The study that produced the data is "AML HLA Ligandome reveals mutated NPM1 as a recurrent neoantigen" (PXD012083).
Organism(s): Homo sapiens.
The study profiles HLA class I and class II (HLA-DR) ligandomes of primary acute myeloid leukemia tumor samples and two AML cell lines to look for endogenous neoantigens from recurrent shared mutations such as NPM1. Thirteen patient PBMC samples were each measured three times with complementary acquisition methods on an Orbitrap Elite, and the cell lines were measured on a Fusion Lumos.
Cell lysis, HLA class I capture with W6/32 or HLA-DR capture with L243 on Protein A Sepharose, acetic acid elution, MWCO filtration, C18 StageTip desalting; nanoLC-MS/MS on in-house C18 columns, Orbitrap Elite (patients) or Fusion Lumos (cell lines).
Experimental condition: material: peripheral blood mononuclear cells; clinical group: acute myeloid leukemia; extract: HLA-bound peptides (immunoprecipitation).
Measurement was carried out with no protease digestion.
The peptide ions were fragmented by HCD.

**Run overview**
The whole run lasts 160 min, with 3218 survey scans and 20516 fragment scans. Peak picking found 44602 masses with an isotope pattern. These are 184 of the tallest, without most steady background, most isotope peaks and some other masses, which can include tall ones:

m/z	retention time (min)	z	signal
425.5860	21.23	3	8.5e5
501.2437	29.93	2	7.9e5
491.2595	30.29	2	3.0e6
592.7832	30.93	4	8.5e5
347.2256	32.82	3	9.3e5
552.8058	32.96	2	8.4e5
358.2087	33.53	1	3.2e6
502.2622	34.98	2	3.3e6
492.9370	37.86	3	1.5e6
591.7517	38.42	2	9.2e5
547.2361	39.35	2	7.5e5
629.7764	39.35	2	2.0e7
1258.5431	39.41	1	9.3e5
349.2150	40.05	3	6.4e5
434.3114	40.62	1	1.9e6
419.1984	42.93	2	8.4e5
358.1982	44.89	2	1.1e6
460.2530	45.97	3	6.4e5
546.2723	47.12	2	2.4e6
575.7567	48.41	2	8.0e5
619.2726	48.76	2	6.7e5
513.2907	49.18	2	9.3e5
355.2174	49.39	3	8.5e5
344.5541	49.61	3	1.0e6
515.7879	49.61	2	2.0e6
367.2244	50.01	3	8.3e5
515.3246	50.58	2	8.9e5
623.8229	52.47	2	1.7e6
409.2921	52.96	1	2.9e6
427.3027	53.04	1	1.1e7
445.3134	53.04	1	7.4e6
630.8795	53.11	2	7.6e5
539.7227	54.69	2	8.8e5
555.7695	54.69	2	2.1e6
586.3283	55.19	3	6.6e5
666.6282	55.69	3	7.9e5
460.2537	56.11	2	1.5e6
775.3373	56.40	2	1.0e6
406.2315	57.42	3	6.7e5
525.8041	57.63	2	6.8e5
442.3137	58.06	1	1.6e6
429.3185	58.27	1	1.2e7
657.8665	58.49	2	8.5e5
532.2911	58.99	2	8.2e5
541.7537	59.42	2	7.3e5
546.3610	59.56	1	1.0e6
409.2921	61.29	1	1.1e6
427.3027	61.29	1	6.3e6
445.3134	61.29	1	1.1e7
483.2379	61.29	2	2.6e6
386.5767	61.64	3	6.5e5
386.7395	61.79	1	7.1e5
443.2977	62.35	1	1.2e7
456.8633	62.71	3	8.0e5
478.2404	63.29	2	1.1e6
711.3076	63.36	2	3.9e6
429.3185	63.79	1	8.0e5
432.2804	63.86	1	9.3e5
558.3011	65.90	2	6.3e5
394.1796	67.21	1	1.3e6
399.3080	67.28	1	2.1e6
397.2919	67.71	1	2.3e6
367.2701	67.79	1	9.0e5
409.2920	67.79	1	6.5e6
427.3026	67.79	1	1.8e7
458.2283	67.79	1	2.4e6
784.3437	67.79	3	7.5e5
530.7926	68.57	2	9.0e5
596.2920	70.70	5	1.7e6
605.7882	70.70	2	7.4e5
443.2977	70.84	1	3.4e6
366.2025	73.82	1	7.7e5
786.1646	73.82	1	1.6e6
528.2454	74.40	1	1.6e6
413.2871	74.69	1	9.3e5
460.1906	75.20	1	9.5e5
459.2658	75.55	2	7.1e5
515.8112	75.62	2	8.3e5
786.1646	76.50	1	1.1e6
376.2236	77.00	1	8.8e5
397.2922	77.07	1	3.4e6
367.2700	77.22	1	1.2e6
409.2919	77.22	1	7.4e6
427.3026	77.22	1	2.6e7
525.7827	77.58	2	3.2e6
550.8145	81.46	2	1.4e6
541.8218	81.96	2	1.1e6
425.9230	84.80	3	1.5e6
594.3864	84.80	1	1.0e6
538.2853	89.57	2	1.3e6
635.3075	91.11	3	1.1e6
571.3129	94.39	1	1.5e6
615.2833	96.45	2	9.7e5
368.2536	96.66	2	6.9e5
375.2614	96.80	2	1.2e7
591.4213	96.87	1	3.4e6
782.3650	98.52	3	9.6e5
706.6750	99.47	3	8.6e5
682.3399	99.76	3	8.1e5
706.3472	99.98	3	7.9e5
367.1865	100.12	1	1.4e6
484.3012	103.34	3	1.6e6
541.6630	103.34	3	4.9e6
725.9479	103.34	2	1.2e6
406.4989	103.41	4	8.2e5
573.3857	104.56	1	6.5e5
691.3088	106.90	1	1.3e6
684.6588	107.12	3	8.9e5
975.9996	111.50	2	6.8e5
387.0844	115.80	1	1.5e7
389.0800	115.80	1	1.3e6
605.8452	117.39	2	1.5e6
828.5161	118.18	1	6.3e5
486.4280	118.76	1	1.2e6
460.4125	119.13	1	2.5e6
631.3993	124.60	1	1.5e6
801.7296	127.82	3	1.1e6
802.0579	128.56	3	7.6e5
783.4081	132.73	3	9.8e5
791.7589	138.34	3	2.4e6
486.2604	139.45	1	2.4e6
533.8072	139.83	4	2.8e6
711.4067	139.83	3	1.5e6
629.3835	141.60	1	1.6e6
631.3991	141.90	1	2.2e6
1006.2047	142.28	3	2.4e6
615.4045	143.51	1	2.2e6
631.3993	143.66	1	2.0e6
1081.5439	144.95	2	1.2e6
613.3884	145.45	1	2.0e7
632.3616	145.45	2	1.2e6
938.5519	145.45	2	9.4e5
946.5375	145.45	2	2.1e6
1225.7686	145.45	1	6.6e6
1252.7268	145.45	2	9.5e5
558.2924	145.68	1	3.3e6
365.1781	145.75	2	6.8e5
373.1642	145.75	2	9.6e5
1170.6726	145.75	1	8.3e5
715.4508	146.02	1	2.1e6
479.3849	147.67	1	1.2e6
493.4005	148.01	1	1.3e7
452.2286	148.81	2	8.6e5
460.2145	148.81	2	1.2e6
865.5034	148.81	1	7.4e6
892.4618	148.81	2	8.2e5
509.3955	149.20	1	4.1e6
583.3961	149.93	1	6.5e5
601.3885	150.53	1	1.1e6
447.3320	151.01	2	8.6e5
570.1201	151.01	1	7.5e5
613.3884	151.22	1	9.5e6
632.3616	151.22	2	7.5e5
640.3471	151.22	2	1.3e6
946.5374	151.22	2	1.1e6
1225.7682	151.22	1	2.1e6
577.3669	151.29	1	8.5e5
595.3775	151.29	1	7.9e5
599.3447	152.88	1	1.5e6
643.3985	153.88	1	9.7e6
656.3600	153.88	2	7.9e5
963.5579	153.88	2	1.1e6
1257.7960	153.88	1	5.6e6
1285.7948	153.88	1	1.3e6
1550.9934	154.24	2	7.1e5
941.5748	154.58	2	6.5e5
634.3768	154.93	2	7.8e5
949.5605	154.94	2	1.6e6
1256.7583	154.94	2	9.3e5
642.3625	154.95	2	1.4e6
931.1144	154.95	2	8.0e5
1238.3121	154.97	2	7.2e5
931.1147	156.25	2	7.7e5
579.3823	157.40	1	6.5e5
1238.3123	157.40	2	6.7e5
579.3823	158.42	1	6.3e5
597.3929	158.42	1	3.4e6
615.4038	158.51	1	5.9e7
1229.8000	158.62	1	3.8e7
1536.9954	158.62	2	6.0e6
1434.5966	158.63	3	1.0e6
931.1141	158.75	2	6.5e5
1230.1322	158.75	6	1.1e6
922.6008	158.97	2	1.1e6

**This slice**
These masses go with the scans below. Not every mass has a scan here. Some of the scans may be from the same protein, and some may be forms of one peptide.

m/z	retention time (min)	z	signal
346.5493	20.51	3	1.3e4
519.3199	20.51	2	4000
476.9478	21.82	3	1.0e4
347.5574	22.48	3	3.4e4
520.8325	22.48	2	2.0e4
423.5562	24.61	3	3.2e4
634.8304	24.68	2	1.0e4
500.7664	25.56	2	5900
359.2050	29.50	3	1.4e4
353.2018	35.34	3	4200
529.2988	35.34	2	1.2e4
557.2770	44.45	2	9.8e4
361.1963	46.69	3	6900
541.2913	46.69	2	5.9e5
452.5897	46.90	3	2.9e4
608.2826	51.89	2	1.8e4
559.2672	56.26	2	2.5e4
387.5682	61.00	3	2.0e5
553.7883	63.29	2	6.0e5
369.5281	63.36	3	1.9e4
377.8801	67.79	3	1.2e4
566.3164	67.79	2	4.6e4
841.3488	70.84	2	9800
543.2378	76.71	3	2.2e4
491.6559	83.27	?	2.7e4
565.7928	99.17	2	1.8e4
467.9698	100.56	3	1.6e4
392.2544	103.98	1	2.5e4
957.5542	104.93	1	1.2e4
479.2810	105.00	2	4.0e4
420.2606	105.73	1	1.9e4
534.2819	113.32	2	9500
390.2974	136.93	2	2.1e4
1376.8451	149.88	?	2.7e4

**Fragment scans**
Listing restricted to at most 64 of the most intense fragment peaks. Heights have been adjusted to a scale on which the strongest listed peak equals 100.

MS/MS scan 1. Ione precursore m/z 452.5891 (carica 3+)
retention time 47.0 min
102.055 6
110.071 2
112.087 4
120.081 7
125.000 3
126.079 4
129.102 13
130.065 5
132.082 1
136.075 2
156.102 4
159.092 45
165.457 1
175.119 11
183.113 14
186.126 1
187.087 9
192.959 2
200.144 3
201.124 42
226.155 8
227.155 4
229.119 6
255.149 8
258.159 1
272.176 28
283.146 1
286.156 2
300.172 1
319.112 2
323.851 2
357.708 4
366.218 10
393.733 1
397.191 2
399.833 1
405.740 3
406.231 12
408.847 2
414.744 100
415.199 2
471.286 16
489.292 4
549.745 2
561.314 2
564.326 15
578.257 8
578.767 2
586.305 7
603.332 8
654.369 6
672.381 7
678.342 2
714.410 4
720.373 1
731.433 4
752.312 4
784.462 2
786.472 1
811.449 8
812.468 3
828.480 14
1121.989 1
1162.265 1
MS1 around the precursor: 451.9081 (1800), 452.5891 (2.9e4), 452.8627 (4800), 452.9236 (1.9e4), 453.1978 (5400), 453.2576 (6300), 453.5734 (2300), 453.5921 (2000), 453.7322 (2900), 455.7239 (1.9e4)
Assignments:
  414.744 y7^2+
  159.092 immonium W
  201.124 a2
  272.176 WI-CO internal
  471.286 y8^2+
  564.326 y9^2+
  828.480 y7
  406.231 y7-NH3^2+
  175.119 y1
  366.218 y6^2+
  811.449 y7-NH3
  603.332 y5
  226.155 PK internal
  586.305 y5-NH3
  654.369 PKNGTR internal
  102.055 a1
  229.119 b2
  357.708 y6-NH3^2+
  112.087 immonium R-NH3
  731.433 y6
  489.292 y4
  405.740 y7-H2O^2+
  397.191 b3-H2O
  286.156 VW internal
  415.199 b3
  300.172 WI internal
  258.159 TR internal
Leading candidate: EVWIPKNGTRR (99%)
Source protein: F-box only protein 38 (FBXO38, Q6PIJ6)

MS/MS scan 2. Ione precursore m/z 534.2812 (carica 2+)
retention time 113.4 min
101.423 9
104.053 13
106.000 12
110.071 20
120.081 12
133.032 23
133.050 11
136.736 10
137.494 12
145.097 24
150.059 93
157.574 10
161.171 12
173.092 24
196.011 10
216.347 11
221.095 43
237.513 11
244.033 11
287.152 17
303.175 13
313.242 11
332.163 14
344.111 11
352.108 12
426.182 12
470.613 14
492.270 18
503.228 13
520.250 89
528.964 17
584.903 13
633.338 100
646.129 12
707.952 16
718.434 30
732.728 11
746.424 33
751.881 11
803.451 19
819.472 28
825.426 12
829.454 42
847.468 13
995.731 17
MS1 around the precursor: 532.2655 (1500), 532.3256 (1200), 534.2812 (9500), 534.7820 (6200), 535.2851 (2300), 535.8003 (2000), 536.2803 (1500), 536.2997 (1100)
Assignments:
  633.338 b5
  150.059 y1
  520.250 b4
  221.095 y2
  829.454 b7-H2O
  746.424 b6
  819.472 a7
  173.092 TA internal
  145.097 TA-CO internal
  287.152 b2-NH3
  104.053 immonium M
  503.228 b4-NH3
  847.468 b7
  120.081 immonium F
Leading candidate: FRTDLITAM (99%)
Source protein: Protein Jade-1 (JADE1, Q6IE81) (or a close relative)

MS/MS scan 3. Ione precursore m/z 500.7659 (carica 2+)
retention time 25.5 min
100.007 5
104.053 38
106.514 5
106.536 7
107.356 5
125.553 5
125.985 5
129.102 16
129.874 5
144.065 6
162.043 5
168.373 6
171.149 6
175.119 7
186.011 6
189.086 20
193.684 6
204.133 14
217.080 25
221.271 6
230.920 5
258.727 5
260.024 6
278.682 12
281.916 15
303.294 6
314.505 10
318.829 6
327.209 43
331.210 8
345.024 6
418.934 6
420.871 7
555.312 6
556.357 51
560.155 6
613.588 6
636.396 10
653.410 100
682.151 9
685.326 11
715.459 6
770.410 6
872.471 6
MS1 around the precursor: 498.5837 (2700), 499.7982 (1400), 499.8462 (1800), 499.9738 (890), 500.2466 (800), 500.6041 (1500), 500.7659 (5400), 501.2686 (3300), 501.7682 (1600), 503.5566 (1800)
Assignments:
  653.410 y6
  556.357 y5
  327.209 y6^2+
  104.053 immonium M
  217.080 b2
  189.086 a2
  278.682 y5^2+
  331.210 y3
  175.119 y1
Leading candidate: DTMPPKGVR (99%)
Source protein: ATP-dependent RNA helicase DDX3X (DDX3X, O00571) (or a close relative)

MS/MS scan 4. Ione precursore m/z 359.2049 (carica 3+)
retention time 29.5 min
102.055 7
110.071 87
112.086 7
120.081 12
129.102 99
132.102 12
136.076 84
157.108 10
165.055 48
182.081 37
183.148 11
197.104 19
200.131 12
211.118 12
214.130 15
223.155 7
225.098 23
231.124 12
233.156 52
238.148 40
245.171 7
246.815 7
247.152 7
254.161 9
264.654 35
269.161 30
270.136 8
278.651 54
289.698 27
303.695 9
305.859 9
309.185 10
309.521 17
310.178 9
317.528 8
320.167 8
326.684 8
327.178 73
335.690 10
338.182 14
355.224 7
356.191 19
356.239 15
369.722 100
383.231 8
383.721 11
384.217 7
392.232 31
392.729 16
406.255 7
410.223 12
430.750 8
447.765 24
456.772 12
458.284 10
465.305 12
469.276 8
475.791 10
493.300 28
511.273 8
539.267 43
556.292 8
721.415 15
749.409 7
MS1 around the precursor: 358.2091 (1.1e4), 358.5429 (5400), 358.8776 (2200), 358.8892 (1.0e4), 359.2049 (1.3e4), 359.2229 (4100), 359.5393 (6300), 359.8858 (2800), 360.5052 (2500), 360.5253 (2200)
Assignments:
  136.076 immonium Y
  327.178 b5^2+
  278.651 b4^2+
  539.267 b4-NH3
  182.081 y1
  447.765 b7^2+
  214.130 b3^2+
  410.223 b3-NH3
  383.721 b6^2+
  157.108 b2^2+
  310.178 y2
  270.136 b4-NH3^2+
  556.292 b4
  112.086 immonium R-NH3
  749.409 b6-NH3
  102.055 immonium E
Leading candidate: RRNEPIKY (99%)
Source protein: Probable ribosome biogenesis protein RLP24 (RSL24D1, Q9UHA3)

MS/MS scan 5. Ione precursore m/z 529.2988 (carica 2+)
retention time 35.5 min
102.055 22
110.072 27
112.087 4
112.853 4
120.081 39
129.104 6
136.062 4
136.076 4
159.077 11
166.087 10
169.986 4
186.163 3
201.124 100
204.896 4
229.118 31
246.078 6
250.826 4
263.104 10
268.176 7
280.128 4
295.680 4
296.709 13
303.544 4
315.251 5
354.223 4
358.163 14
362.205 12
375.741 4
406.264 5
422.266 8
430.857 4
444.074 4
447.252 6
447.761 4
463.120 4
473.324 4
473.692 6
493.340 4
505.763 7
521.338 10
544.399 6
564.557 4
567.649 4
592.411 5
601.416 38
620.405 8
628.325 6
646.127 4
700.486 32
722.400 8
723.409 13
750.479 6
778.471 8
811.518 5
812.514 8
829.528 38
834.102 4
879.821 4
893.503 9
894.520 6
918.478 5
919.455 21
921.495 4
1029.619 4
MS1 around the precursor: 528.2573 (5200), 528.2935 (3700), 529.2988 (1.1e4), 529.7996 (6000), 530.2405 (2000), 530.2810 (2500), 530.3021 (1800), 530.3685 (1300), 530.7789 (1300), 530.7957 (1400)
Assignments:
  120.081 immonium F
  110.072 immonium H
  521.338 b4
  166.087 y1
  263.104 y2-NH3
  778.471 b7
  620.405 b5
  422.266 b3
  268.176 b2-NH3
  750.479 a7
  592.411 a5
  354.223 b6^2+
  493.340 a4
  280.128 y2
  112.087 immonium R-NH3
Leading candidate: KRHVVSANF (99%)
Source protein: XIAP-associated factor 1 (XAF1, Q6GPH4)

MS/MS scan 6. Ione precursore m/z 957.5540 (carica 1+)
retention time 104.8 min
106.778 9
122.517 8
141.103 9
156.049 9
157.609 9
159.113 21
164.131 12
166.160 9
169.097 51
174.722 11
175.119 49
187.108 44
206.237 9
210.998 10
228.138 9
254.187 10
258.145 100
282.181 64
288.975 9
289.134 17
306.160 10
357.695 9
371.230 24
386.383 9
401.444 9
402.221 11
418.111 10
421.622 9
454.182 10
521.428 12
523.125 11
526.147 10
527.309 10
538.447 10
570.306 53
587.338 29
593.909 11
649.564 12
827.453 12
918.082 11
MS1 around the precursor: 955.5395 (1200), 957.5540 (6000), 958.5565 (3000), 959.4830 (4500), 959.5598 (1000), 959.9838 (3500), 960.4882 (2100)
Assignments:
  258.145 b3
  282.181 ALP internal
  570.306 y5-NH3
  169.097 PA internal
  175.119 y1
  187.108 b2
  587.338 y5
  371.230 b4
  159.113 a2
  306.160 y2
  141.103 PA-CO internal
Leading candidate: SVALPAIMR (99%)
Source protein: Talin-1 (TLN1, Q9Y490)

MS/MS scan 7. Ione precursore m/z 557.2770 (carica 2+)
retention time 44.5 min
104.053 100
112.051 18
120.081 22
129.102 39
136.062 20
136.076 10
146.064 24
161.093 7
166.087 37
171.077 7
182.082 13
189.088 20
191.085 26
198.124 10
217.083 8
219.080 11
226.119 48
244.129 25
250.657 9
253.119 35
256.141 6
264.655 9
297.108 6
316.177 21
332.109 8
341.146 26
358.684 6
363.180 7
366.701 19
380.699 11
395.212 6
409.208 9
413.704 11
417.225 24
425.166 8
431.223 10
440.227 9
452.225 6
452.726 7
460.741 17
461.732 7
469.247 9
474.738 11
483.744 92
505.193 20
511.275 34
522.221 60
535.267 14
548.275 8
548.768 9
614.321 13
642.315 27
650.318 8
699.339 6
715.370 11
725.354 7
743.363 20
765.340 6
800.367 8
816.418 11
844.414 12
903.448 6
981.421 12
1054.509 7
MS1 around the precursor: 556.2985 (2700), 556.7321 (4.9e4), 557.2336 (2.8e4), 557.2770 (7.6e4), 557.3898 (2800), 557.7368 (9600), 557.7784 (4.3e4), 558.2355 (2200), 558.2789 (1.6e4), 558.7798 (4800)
Assignments:
  104.053 immonium M
  166.087 y1
  253.119 y2
  511.275 b4-NH3
  642.315 b5-NH3
  120.081 immonium F
  743.363 b6-NH3
  844.414 b7-NH3
  474.738 b8^2+
  380.699 b6^2+
  431.223 b7^2+
  264.655 b4^2+
  548.768 prec-NH3^2+
  548.275 prec-H2O^2+
  256.141 b4-NH3^2+
Leading candidate: RRSQMTTSF (98%)
Source protein: Deoxynucleotidyltransferase terminal-interacting protein 1 (DNTTIP1, Q9H147)
Likely co-fragmented peptide: MSEDKPQDY [z=2] - y1 182.082, b2 219.080, y2 297.108, y3 425.166, y4 522.221, y5 650.318, y6 765.340, y8 981.421

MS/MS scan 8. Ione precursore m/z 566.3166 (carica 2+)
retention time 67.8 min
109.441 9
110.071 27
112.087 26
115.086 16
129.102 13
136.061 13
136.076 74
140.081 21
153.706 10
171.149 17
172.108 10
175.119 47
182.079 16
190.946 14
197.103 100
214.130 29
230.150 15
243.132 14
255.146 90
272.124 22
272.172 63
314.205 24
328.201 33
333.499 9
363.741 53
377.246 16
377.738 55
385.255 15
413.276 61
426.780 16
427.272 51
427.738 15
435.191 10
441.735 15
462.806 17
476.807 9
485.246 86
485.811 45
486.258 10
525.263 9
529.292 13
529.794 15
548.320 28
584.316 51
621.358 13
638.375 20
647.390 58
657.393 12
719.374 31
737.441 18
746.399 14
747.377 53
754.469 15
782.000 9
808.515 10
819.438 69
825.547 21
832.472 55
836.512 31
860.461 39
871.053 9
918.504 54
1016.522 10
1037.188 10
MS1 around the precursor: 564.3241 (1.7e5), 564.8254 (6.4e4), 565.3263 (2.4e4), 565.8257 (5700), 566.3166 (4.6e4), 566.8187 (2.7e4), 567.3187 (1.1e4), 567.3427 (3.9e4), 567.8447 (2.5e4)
Assignments:
  197.103 b2-NH3
  255.146 y2-NH3
  485.246 b5
  136.076 immonium Y
  819.438 y7
  272.172 y2
  647.390 y5
  832.472 a8
  918.504 y8
  747.377 b7
  584.316 b6
  175.119 y1
  860.461 b8
  214.130 b2
  548.320 y4
  112.087 immonium R-NH3
  272.124 VGD internal
  529.794 y9-NH3^2+ 13C
  385.255 y3
  529.292 y9-NH3^2+
Leading candidate: GRVGDVYIPR (99%)
Source protein: Serine/arginine-rich splicing factor 2 (SRSF2, Q01130) (or a close relative)

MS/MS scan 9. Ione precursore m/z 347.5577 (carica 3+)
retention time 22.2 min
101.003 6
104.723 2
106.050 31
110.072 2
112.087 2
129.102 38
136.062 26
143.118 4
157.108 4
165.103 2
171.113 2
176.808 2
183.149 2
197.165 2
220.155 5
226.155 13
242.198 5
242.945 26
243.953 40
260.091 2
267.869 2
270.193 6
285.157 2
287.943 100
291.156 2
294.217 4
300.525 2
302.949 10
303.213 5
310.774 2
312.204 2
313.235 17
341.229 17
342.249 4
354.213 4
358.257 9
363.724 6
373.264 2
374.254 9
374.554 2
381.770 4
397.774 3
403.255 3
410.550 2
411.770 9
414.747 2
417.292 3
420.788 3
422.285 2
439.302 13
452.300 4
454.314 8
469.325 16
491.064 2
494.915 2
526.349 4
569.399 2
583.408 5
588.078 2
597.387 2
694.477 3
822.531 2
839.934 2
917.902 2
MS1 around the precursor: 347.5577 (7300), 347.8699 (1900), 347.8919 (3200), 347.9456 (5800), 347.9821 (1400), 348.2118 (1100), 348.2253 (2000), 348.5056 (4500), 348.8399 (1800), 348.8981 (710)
Assignments:
  106.050 y1
  313.235 a3
  341.229 b3
  469.325 b4
  374.254 b7-H2O^2+
  411.770 b8^2+
  270.193 b2
  242.198 a2
  354.213 PKAG internal
  452.300 b4-NH3
  403.255 b8-NH3^2+
  694.477 b6
  112.087 immonium R-NH3
  822.531 b8
Leading candidate: RLAKPKAGIS (99%)
Source protein: Zinc finger protein 22 (ZNF22, P17026)

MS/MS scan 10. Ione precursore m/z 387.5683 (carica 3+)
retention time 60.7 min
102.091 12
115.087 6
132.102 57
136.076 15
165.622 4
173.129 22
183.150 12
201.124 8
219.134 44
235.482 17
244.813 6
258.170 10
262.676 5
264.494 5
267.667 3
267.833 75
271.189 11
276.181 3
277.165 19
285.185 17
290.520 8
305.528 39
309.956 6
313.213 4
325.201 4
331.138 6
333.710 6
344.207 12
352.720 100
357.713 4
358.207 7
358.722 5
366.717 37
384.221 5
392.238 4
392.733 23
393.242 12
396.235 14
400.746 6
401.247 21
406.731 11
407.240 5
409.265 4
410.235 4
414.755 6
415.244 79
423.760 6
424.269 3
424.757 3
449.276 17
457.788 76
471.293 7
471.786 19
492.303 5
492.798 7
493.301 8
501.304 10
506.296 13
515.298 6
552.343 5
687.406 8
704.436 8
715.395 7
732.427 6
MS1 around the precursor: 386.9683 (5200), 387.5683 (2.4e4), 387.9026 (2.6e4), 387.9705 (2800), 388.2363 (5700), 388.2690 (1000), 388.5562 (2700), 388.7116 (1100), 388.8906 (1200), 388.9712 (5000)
Assignments:
  415.244 b6^2+
  132.102 y1
  219.134 y2
  366.717 b5^2+
  471.786 b7^2+
  285.185 b4^2+
  136.076 immonium Y
  506.296 b8-H2O^2+
  406.731 b6-NH3^2+
  704.436 a5
  201.124 y2-H2O
  715.395 b5-NH3
  358.207 b5-NH3^2+
  515.298 b8^2+
  732.427 b5
  552.343 b4-NH3
  357.713 b5-H2O^2+
  313.213 b2
  276.181 b4-H2O^2+
Leading candidate: RRKQYPISL (99%)
Source protein: ATP-dependent RNA helicase DDX3X (DDX3X, O00571) (or a close relative)

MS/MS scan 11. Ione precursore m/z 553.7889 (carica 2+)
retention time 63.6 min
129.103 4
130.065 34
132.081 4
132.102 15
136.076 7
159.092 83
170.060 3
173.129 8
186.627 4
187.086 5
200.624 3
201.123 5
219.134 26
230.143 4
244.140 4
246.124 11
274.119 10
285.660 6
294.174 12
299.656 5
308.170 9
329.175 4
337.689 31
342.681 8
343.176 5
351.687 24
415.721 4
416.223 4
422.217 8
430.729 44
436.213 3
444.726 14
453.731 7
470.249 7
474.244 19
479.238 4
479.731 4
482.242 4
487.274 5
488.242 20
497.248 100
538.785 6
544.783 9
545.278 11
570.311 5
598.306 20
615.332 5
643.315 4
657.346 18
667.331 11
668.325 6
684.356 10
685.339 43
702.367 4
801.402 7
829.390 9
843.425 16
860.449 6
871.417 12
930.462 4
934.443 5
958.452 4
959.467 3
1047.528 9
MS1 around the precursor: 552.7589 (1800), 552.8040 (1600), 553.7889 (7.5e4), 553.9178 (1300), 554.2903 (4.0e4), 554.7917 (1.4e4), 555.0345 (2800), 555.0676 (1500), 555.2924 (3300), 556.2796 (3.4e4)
Assignments:
  159.092 immonium W
  685.339 b6-NH3
  219.134 y2
  351.687 b6^2+
  488.242 b8^2+
  598.306 b5-NH3
  132.102 y1
  444.726 b7^2+
  871.417 b7-NH3
  545.278 prec-NH3^2+
  246.124 SW-CO internal
  684.356 b6-H2O
  274.119 SW internal
  544.783 prec-H2O^2+
  308.170 b5^2+
  342.681 b6-H2O^2+
  470.249 b4-NH3
  343.176 b6-NH3^2+
  615.332 b5
  299.656 b5-NH3^2+
  487.274 b4
  201.123 y2-H2O
  702.367 b6
  479.238 b8-H2O^2+
  479.731 b8-NH3^2+
  958.452 b8-NH3
  244.140 b4^2+
  436.213 b7-NH3^2+
Leading candidate: RRSSQSWSL (99%)
Source protein: WASH complex subunit 2A (WASHC2A, Q641Q2) (or a close relative)

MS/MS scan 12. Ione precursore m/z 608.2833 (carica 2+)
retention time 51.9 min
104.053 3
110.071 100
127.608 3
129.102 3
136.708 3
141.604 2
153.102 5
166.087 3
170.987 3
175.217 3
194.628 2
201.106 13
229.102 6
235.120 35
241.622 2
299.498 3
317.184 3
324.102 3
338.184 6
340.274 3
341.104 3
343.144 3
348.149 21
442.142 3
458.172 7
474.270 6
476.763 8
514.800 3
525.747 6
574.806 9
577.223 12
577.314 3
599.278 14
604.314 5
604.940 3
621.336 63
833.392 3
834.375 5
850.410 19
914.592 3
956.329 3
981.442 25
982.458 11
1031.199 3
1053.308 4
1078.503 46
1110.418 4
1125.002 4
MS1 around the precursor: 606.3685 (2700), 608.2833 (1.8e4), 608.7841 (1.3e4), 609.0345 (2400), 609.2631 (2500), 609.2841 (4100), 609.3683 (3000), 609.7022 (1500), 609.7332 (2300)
Assignments:
  110.071 immonium H
  621.336 y5
  1078.503 y9
  235.120 b2
  981.442 y8
  348.149 b3-H2O
  850.410 y7
  599.278 prec-H2O^2+
  201.106 PM-CO internal
  577.223 b5-H2O
  458.172 PMND internal
  525.747 b9^2+
  229.102 PM internal
  604.314 y5-NH3
  343.144 PMN internal
  833.392 y7-NH3
  104.053 immonium M
  166.087 y1
Leading candidate: HPMNDPTRTF (95%)
Source protein: Glycosylated lysosomal membrane protein (GLMP, Q8WWB7)

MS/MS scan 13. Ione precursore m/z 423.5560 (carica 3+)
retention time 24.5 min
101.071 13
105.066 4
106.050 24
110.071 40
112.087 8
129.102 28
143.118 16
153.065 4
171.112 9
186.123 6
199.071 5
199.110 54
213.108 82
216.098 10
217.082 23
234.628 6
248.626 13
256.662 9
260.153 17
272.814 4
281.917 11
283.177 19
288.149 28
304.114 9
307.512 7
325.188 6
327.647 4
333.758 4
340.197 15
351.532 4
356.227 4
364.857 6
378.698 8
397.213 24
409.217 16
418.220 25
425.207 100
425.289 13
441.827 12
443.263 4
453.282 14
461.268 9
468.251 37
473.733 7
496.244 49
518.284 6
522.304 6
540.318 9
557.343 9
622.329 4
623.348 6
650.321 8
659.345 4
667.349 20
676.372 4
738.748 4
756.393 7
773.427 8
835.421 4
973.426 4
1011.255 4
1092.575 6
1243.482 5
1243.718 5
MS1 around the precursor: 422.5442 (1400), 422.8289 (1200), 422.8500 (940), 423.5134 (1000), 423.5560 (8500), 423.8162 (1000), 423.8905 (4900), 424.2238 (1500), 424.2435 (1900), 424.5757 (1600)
Assignments:
  425.207 b3
  213.108 b3^2+
  496.244 b4
  110.071 immonium H
  468.251 a4
  288.149 b2
  418.220 b8^2+
  106.050 y1
  397.213 a3
  217.082 y2-NH3
  283.177 PGK internal
  260.153 a2
  409.217 b8-H2O^2+
  143.118 GL-CO internal
  340.197 PGKG internal
  453.282 PGKGL internal
  101.071 immonium Q
  248.626 b4^2+
  216.098 y2-H2O
  304.114 y3-NH3
  540.318 PGKGLS internal
  171.112 GL internal
  650.321 b6
  112.087 immonium R-NH3
  773.427 y8
  378.698 y8-NH3^2+
  756.393 y8-NH3
  518.284 b10^2+
  186.123 GK internal
  356.227 GKGL internal
  659.345 y7-NH3
  676.372 y7
Leading candidate: RMHAPGKGLSQS (99%)
Source protein: Small ribosomal subunit protein uS15 (RPS13, P62277)

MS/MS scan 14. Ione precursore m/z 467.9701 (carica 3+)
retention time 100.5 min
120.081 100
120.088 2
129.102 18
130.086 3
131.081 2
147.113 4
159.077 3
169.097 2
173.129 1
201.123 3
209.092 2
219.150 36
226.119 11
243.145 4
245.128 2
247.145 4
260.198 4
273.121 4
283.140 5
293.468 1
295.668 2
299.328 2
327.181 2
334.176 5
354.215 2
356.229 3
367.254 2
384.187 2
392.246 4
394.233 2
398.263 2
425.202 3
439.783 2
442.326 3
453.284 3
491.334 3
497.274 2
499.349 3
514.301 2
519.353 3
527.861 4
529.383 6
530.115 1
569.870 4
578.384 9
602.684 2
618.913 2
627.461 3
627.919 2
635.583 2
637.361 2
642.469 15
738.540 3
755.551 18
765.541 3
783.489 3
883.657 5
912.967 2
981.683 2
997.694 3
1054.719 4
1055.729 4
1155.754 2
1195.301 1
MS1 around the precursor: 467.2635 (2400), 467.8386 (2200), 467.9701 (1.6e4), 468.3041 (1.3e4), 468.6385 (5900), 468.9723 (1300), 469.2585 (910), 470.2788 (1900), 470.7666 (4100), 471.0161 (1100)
Assignments:
  120.081 immonium F
  219.150 a2
  755.551 y6
  129.102 y1-H2O
  642.469 y5
  578.384 y10^2+
  529.383 y4
  883.657 y7
  527.861 y9^2+
  147.113 y1
  1055.729 y9 13C
  247.145 b2
  569.870 y10-NH3^2+
  1054.719 y9
  260.198 y2
  243.145 NK internal
  273.121 TGN internal
  356.229 NKI internal
  519.353 y9-NH3^2+
  442.326 y7^2+
  159.077 TG internal
  499.349 y8^2+
  130.086 y1-NH3
  997.694 y8
  201.123 VT internal
  131.081 TG-CO internal
  1155.754 y10
  618.913 y11-H2O^2+
  627.919 y11^2+
  173.129 VT-CO internal
Leading candidate: FVTGNKILRILK (99%)
Source protein: Small ribosomal subunit protein uS15 (RPS13, P62277)

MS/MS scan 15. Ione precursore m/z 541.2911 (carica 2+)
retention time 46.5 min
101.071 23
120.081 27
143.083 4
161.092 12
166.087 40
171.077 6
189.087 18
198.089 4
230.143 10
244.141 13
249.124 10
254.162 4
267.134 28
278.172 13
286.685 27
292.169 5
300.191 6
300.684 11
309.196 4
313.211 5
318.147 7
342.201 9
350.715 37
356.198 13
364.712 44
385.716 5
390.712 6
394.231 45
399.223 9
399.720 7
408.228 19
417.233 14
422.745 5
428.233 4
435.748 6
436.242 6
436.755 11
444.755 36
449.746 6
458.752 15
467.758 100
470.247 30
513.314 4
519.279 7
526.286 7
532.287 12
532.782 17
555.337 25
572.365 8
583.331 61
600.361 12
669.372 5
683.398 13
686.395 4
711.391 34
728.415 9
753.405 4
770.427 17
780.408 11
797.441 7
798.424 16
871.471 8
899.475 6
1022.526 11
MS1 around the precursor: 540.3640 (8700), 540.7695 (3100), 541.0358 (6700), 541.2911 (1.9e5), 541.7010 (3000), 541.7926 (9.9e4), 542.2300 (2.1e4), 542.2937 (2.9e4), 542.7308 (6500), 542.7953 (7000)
Assignments:
  583.331 b5-NH3
  364.712 b6^2+
  166.087 y1
  711.391 b6-NH3
  470.247 b4-NH3
  267.134 y2
  120.081 immonium F
  101.071 immonium Q
  408.228 b7^2+
  189.087 ST internal
  532.782 prec-NH3^2+
  798.424 b7-NH3
  458.752 b8^2+
  244.141 b4^2+
  356.198 b6-NH3^2+
  161.092 ST-CO internal
  600.361 b5
  532.287 prec-H2O^2+
  300.684 b5^2+
  249.124 y2-H2O
  728.415 b6
  399.223 b7-H2O^2+
  572.365 a5
  797.441 b7-H2O
  899.475 b8-NH3
  449.746 b8-H2O^2+
  171.077 ST-H2O internal
  313.211 b2
  292.169 b5-NH3^2+
Leading candidate: RRSSIQSTF (99%)
Source protein: Nicastrin (NCSTN, Q92542)

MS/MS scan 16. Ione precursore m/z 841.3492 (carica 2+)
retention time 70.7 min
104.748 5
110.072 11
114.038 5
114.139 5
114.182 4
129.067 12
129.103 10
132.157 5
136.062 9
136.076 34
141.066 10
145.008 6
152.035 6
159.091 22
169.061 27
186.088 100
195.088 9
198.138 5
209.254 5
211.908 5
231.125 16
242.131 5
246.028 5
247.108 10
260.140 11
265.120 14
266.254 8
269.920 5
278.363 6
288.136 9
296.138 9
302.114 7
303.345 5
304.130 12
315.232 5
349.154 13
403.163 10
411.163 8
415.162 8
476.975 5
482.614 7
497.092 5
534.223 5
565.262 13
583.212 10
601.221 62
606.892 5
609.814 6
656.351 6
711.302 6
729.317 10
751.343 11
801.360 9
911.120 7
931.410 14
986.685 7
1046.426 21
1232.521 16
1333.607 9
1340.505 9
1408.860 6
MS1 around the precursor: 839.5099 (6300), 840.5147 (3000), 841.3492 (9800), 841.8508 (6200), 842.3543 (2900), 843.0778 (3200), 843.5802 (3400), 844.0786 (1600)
Assignments:
  186.088 b2
  601.221 y6
  136.076 immonium Y
  169.061 b2-NH3
  159.091 immonium W
  1046.426 y10
  1232.521 y11
  265.120 YT internal
  931.410 y9
  349.154 b3
  260.140 TW-CO internal
  110.072 immonium H
  403.163 TWD internal
  583.212 y6-H2O
  729.317 y7
  247.108 YT-H2O internal
  288.136 TW internal
  195.088 HG internal
  296.138 HGT internal
  411.163 HGTD internal
  302.114 WD internal
  711.302 y7-H2O
Leading candidate: GQYTWDMAKHGTDDG (99%)
Source protein: Fibrinogen beta chain (FGB, P02675)

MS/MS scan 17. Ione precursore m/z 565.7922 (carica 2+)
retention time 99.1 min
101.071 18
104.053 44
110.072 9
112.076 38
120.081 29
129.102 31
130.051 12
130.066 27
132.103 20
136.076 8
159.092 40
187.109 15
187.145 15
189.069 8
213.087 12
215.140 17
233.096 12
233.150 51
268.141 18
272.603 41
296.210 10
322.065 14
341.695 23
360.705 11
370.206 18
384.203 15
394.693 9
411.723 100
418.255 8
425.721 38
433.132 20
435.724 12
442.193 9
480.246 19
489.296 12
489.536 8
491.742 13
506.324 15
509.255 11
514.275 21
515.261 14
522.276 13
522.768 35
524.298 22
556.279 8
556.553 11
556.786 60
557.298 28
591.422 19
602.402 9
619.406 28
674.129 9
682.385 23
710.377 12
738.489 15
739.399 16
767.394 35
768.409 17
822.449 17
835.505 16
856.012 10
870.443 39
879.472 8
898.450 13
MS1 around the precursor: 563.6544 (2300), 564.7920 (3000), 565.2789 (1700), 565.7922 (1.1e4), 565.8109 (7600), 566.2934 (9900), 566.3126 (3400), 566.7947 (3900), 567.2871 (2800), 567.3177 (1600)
Assignments:
  556.786 prec-H2O^2+
  233.150 y2
  104.053 immonium M
  159.092 immonium W
  870.443 a7
  767.394 b6
  682.385 a5
  524.298 b4
  132.103 y1
  101.071 immonium Q
  268.141 b2
  215.140 y2-H2O
  739.399 a6
  384.203 b6^2+
  898.450 b7
  710.377 b5
Leading candidate: (-17.03)-QRQKWGMTI (99%)
Source protein: Zinc finger protein 22 (ZNF22, P17026)

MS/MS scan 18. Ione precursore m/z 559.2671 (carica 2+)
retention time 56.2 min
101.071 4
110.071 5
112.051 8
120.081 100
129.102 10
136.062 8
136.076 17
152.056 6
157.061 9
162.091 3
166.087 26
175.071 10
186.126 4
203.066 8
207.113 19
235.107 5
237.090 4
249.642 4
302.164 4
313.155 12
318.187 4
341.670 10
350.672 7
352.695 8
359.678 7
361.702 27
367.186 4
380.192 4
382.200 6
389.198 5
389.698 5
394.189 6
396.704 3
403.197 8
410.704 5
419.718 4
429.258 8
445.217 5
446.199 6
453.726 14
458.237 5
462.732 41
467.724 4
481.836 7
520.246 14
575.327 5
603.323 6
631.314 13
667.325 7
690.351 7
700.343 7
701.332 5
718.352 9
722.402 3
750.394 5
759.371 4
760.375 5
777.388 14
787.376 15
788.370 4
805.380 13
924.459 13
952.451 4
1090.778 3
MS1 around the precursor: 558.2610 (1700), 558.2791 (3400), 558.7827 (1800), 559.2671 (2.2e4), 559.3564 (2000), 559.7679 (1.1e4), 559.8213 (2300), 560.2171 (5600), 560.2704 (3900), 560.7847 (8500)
Assignments:
  120.081 immonium F
  166.087 y1
  207.113 SF-CO internal
  787.376 b8-H2O
  777.388 a8
  924.459 a9
  631.314 b6
  805.380 b8
  313.155 y2
  175.071 a2
  718.352 b7
  403.197 b8^2+
  203.066 b2
  429.258 SRGK internal
  359.678 b7^2+
  690.351 a7
  700.343 b7-H2O
  350.672 b7-H2O^2+
  394.189 b8-H2O^2+
  603.323 a6
  446.199 b4
  235.107 SF internal
  458.237 y8^2+
  186.126 GK internal
  952.451 b9
  467.724 b9-H2O^2+
Leading candidate: SDSRGKSSFF (99%)
Source protein: ATP-dependent RNA helicase DDX3X (DDX3X, O00571)

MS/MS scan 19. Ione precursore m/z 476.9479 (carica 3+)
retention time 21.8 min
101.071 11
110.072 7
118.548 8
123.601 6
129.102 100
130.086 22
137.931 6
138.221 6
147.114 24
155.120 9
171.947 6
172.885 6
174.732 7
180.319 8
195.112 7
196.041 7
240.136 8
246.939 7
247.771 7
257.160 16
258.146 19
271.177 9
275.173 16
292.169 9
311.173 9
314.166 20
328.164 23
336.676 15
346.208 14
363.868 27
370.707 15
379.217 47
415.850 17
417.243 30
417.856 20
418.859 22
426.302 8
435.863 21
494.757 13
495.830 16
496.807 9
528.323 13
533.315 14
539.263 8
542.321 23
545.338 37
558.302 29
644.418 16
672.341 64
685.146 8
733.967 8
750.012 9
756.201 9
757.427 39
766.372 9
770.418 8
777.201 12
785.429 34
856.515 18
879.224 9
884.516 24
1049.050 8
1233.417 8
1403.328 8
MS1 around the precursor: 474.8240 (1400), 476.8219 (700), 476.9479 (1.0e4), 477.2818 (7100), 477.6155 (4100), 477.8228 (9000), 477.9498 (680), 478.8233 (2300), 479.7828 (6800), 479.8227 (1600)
Assignments:
  129.102 y1-H2O
  672.341 b6
  545.338 y5
  785.429 b7
  417.243 y4
  558.302 b5
  147.114 y1
  542.321 b10^2+
  328.164 b6-NH3^2+
  130.086 y1-NH3
  258.146 y2-NH3
  257.160 y2-H2O
  275.173 y2
  644.418 y6
  336.676 b6^2+
  346.208 y3
  533.315 b10-H2O^2+
  528.323 y5-NH3
  101.071 immonium Q
  271.177 KAA internal
Leading candidate: KRASDNLVKAAQK (99%)
Source protein: Talin-1 (TLN1, Q9Y490)

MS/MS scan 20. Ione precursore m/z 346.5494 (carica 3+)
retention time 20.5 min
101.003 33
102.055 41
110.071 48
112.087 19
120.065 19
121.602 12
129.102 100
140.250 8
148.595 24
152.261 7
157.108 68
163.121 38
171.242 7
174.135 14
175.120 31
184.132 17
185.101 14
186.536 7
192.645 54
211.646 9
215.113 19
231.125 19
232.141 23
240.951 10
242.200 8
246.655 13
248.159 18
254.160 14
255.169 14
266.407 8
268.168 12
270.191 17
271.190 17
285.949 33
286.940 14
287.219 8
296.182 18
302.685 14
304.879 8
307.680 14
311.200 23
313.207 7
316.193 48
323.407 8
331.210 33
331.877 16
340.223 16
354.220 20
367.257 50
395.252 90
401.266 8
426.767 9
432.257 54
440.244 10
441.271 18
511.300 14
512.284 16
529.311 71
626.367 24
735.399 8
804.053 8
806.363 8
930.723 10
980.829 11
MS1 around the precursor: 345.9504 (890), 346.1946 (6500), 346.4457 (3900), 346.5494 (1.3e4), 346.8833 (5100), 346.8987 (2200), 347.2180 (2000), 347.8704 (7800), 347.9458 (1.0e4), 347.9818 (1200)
Assignments:
  395.252 b3-NH3
  529.311 y5
  157.108 b2^2+
  432.257 y4
  331.210 y3
  175.120 y1
  148.595 b2-NH3^2+
  626.367 y6
  232.141 y2
  354.220 b6^2+
  112.087 immonium R-NH3
  215.113 y2-NH3
  296.182 b2-NH3
  441.271 y8^2+
  512.284 y5-NH3
  511.300 y5-H2O
  255.169 b4^2+
  246.655 b4-NH3^2+
  313.207 b2
Leading candidate: RRVPPTVGR (99%)
Source protein: Pseudokinase FAM20A (FAM20A, Q96MK3)

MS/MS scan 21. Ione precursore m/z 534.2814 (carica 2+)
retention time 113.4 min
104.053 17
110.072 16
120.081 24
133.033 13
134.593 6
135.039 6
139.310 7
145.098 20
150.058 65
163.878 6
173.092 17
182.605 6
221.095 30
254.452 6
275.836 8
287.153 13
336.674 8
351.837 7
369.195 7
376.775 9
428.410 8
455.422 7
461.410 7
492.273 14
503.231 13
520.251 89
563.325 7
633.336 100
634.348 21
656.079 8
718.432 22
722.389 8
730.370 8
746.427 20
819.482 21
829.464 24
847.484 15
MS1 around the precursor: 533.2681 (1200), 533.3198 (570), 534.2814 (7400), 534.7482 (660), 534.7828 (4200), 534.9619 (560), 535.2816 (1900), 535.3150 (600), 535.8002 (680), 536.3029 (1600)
The same precursor as scan 2 and at about the same time. Recurring here: that scan's b4, b5, y1 and y2.
Assignments:
  633.336 b5
  520.251 b4
  150.058 y1
  221.095 y2
  829.464 b7-H2O
  120.081 immonium F
  145.098 TA-CO internal
  104.053 immonium M
  173.092 TA internal
  287.153 b2-NH3
Leading candidate: FRTDLITAM (99%)
Source protein: Protein Jade-1 (JADE1, Q6IE81) (or a close relative)

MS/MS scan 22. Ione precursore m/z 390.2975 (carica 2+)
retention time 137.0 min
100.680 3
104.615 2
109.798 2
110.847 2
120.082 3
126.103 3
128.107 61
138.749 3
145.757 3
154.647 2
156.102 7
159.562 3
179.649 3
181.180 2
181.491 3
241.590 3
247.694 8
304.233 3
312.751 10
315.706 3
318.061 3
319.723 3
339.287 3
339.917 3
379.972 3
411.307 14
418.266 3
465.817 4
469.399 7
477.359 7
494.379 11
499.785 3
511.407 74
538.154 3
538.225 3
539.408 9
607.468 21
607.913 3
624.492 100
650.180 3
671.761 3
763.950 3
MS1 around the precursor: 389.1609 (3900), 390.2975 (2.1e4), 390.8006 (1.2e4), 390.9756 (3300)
Assignments: -
Leading candidate: unassigned

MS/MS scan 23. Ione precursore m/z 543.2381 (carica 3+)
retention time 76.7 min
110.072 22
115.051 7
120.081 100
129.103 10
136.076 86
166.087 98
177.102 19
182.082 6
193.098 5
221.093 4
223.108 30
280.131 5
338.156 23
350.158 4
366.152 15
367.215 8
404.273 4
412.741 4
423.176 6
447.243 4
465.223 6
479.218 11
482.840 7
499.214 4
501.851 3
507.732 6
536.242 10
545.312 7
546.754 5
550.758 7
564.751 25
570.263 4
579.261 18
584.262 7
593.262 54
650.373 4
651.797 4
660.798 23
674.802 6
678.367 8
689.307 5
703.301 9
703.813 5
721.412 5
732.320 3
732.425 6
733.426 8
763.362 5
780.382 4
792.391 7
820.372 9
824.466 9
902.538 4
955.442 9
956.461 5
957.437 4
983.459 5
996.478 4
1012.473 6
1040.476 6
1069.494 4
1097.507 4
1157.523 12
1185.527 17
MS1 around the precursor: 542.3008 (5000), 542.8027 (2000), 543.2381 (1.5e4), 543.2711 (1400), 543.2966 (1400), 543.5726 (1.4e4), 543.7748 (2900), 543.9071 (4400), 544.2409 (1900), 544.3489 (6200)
Assignments:
  120.081 immonium F
  166.087 y1
  136.076 immonium Y
  593.262 b15^2+
  223.108 y2
  564.751 b14^2+
  338.156 a5
  110.072 immonium H
  1185.527 b15
  366.152 b5
  1157.523 a15
  479.218 b11^2+
  536.242 b13^2+
  703.301 b17^2+
  550.758 y12-H2O^2+
  115.051 b2
  584.262 b15-H2O^2+
  507.732 b12^2+
  423.176 b6
  674.802 b16^2+
  193.098 GY-CO internal
  280.131 y3
  957.437 b11
  221.093 GY internal
  499.214 b12-NH3^2+
Leading candidate: GGGGHGSSRGFGGGGYGGF (99%)
Source protein: ATP-dependent RNA helicase DDX3X (DDX3X, O00571)

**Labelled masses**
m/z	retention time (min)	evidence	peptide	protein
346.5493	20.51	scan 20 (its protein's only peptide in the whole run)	RRVPPTVGR	FAM20A (rests on one peptide)
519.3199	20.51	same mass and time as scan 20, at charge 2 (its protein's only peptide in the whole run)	RRVPPTVGR	FAM20A (rests on one peptide)
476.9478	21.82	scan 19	KRASDNLVKAAQK	TLN1
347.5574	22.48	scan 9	RLAKPKAGIS	ZNF22
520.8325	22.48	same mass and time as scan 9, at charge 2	RLAKPKAGIS	ZNF22
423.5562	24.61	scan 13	RMHAPGKGLSQS	RPS13
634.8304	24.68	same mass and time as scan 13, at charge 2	RMHAPGKGLSQS	RPS13
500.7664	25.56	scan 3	DTMPPKGVR	DDX3X (or a close relative)
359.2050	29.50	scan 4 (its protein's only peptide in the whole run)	RRNEPIKY	RSL24D1 (rests on one peptide)
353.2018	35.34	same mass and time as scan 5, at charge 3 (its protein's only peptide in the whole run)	KRHVVSANF	XAF1 (rests on one peptide)
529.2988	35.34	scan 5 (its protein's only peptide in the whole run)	KRHVVSANF	XAF1 (rests on one peptide)
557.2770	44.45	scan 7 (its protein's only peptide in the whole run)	RRSQMTTSF	DNTTIP1 (rests on one peptide)
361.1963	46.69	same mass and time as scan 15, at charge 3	RRSSIQSTF	NCSTN
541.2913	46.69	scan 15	RRSSIQSTF	NCSTN
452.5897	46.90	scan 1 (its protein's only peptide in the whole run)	EVWIPKNGTRR	FBXO38 (rests on one peptide)
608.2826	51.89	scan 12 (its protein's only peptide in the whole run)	HPMNDPTRTF	GLMP (rests on one peptide)
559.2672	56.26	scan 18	SDSRGKSSFF	DDX3X
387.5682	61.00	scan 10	RRKQYPISL	DDX3X (or a close relative)
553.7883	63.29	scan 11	RRSSQSWSL	WASHC2A (or a close relative)
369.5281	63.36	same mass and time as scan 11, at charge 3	RRSSQSWSL	WASHC2A (or a close relative)
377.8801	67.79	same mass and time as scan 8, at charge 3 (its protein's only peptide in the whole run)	GRVGDVYIPR	SRSF2 (or a close relative) (rests on one peptide)
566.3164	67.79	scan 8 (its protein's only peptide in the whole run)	GRVGDVYIPR	SRSF2 (or a close relative) (rests on one peptide)
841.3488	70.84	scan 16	GQYTWDMAKHGTDDG	FGB
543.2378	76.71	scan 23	GGGGHGSSRGFGGGGYGGF	DDX3X
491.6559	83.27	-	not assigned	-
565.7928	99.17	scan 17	(-17.03)-QRQKWGMTI	ZNF22
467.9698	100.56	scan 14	FVTGNKILRILK	RPS13
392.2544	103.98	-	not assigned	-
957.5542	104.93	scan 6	SVALPAIMR	TLN1
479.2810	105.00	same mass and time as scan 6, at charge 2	SVALPAIMR	TLN1
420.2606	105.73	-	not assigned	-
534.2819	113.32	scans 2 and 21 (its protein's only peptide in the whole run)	FRTDLITAM	JADE1 (or a close relative) (rests on one peptide)
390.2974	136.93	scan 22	not assigned	-
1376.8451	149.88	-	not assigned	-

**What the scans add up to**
- Scans 3, 10, 18 and 23: 4 peptides of ATP-dependent RNA helicase DDX3X (DDX3X, O00571). These scans cover residues 76-85, 262-270, 368-376 and 624-642 of its 662 residues. 2 of the peptides could also come from a close relative.
- Scans 6 and 19: 2 peptides of Talin-1 (TLN1, Q9Y490). These scans cover residues 446-454 and 2464-2476 of its 2541 residues.
- Scans 9 and 17: 2 peptides of Zinc finger protein 22 (ZNF22, P17026). These scans cover residues 2-11 and 29-37 of its 224 residues.
- Scans 13 and 14: 2 peptides of Small ribosomal subunit protein uS15 (RPS13, P62277). These scans cover residues 3-14 and 65-76 of its 151 residues.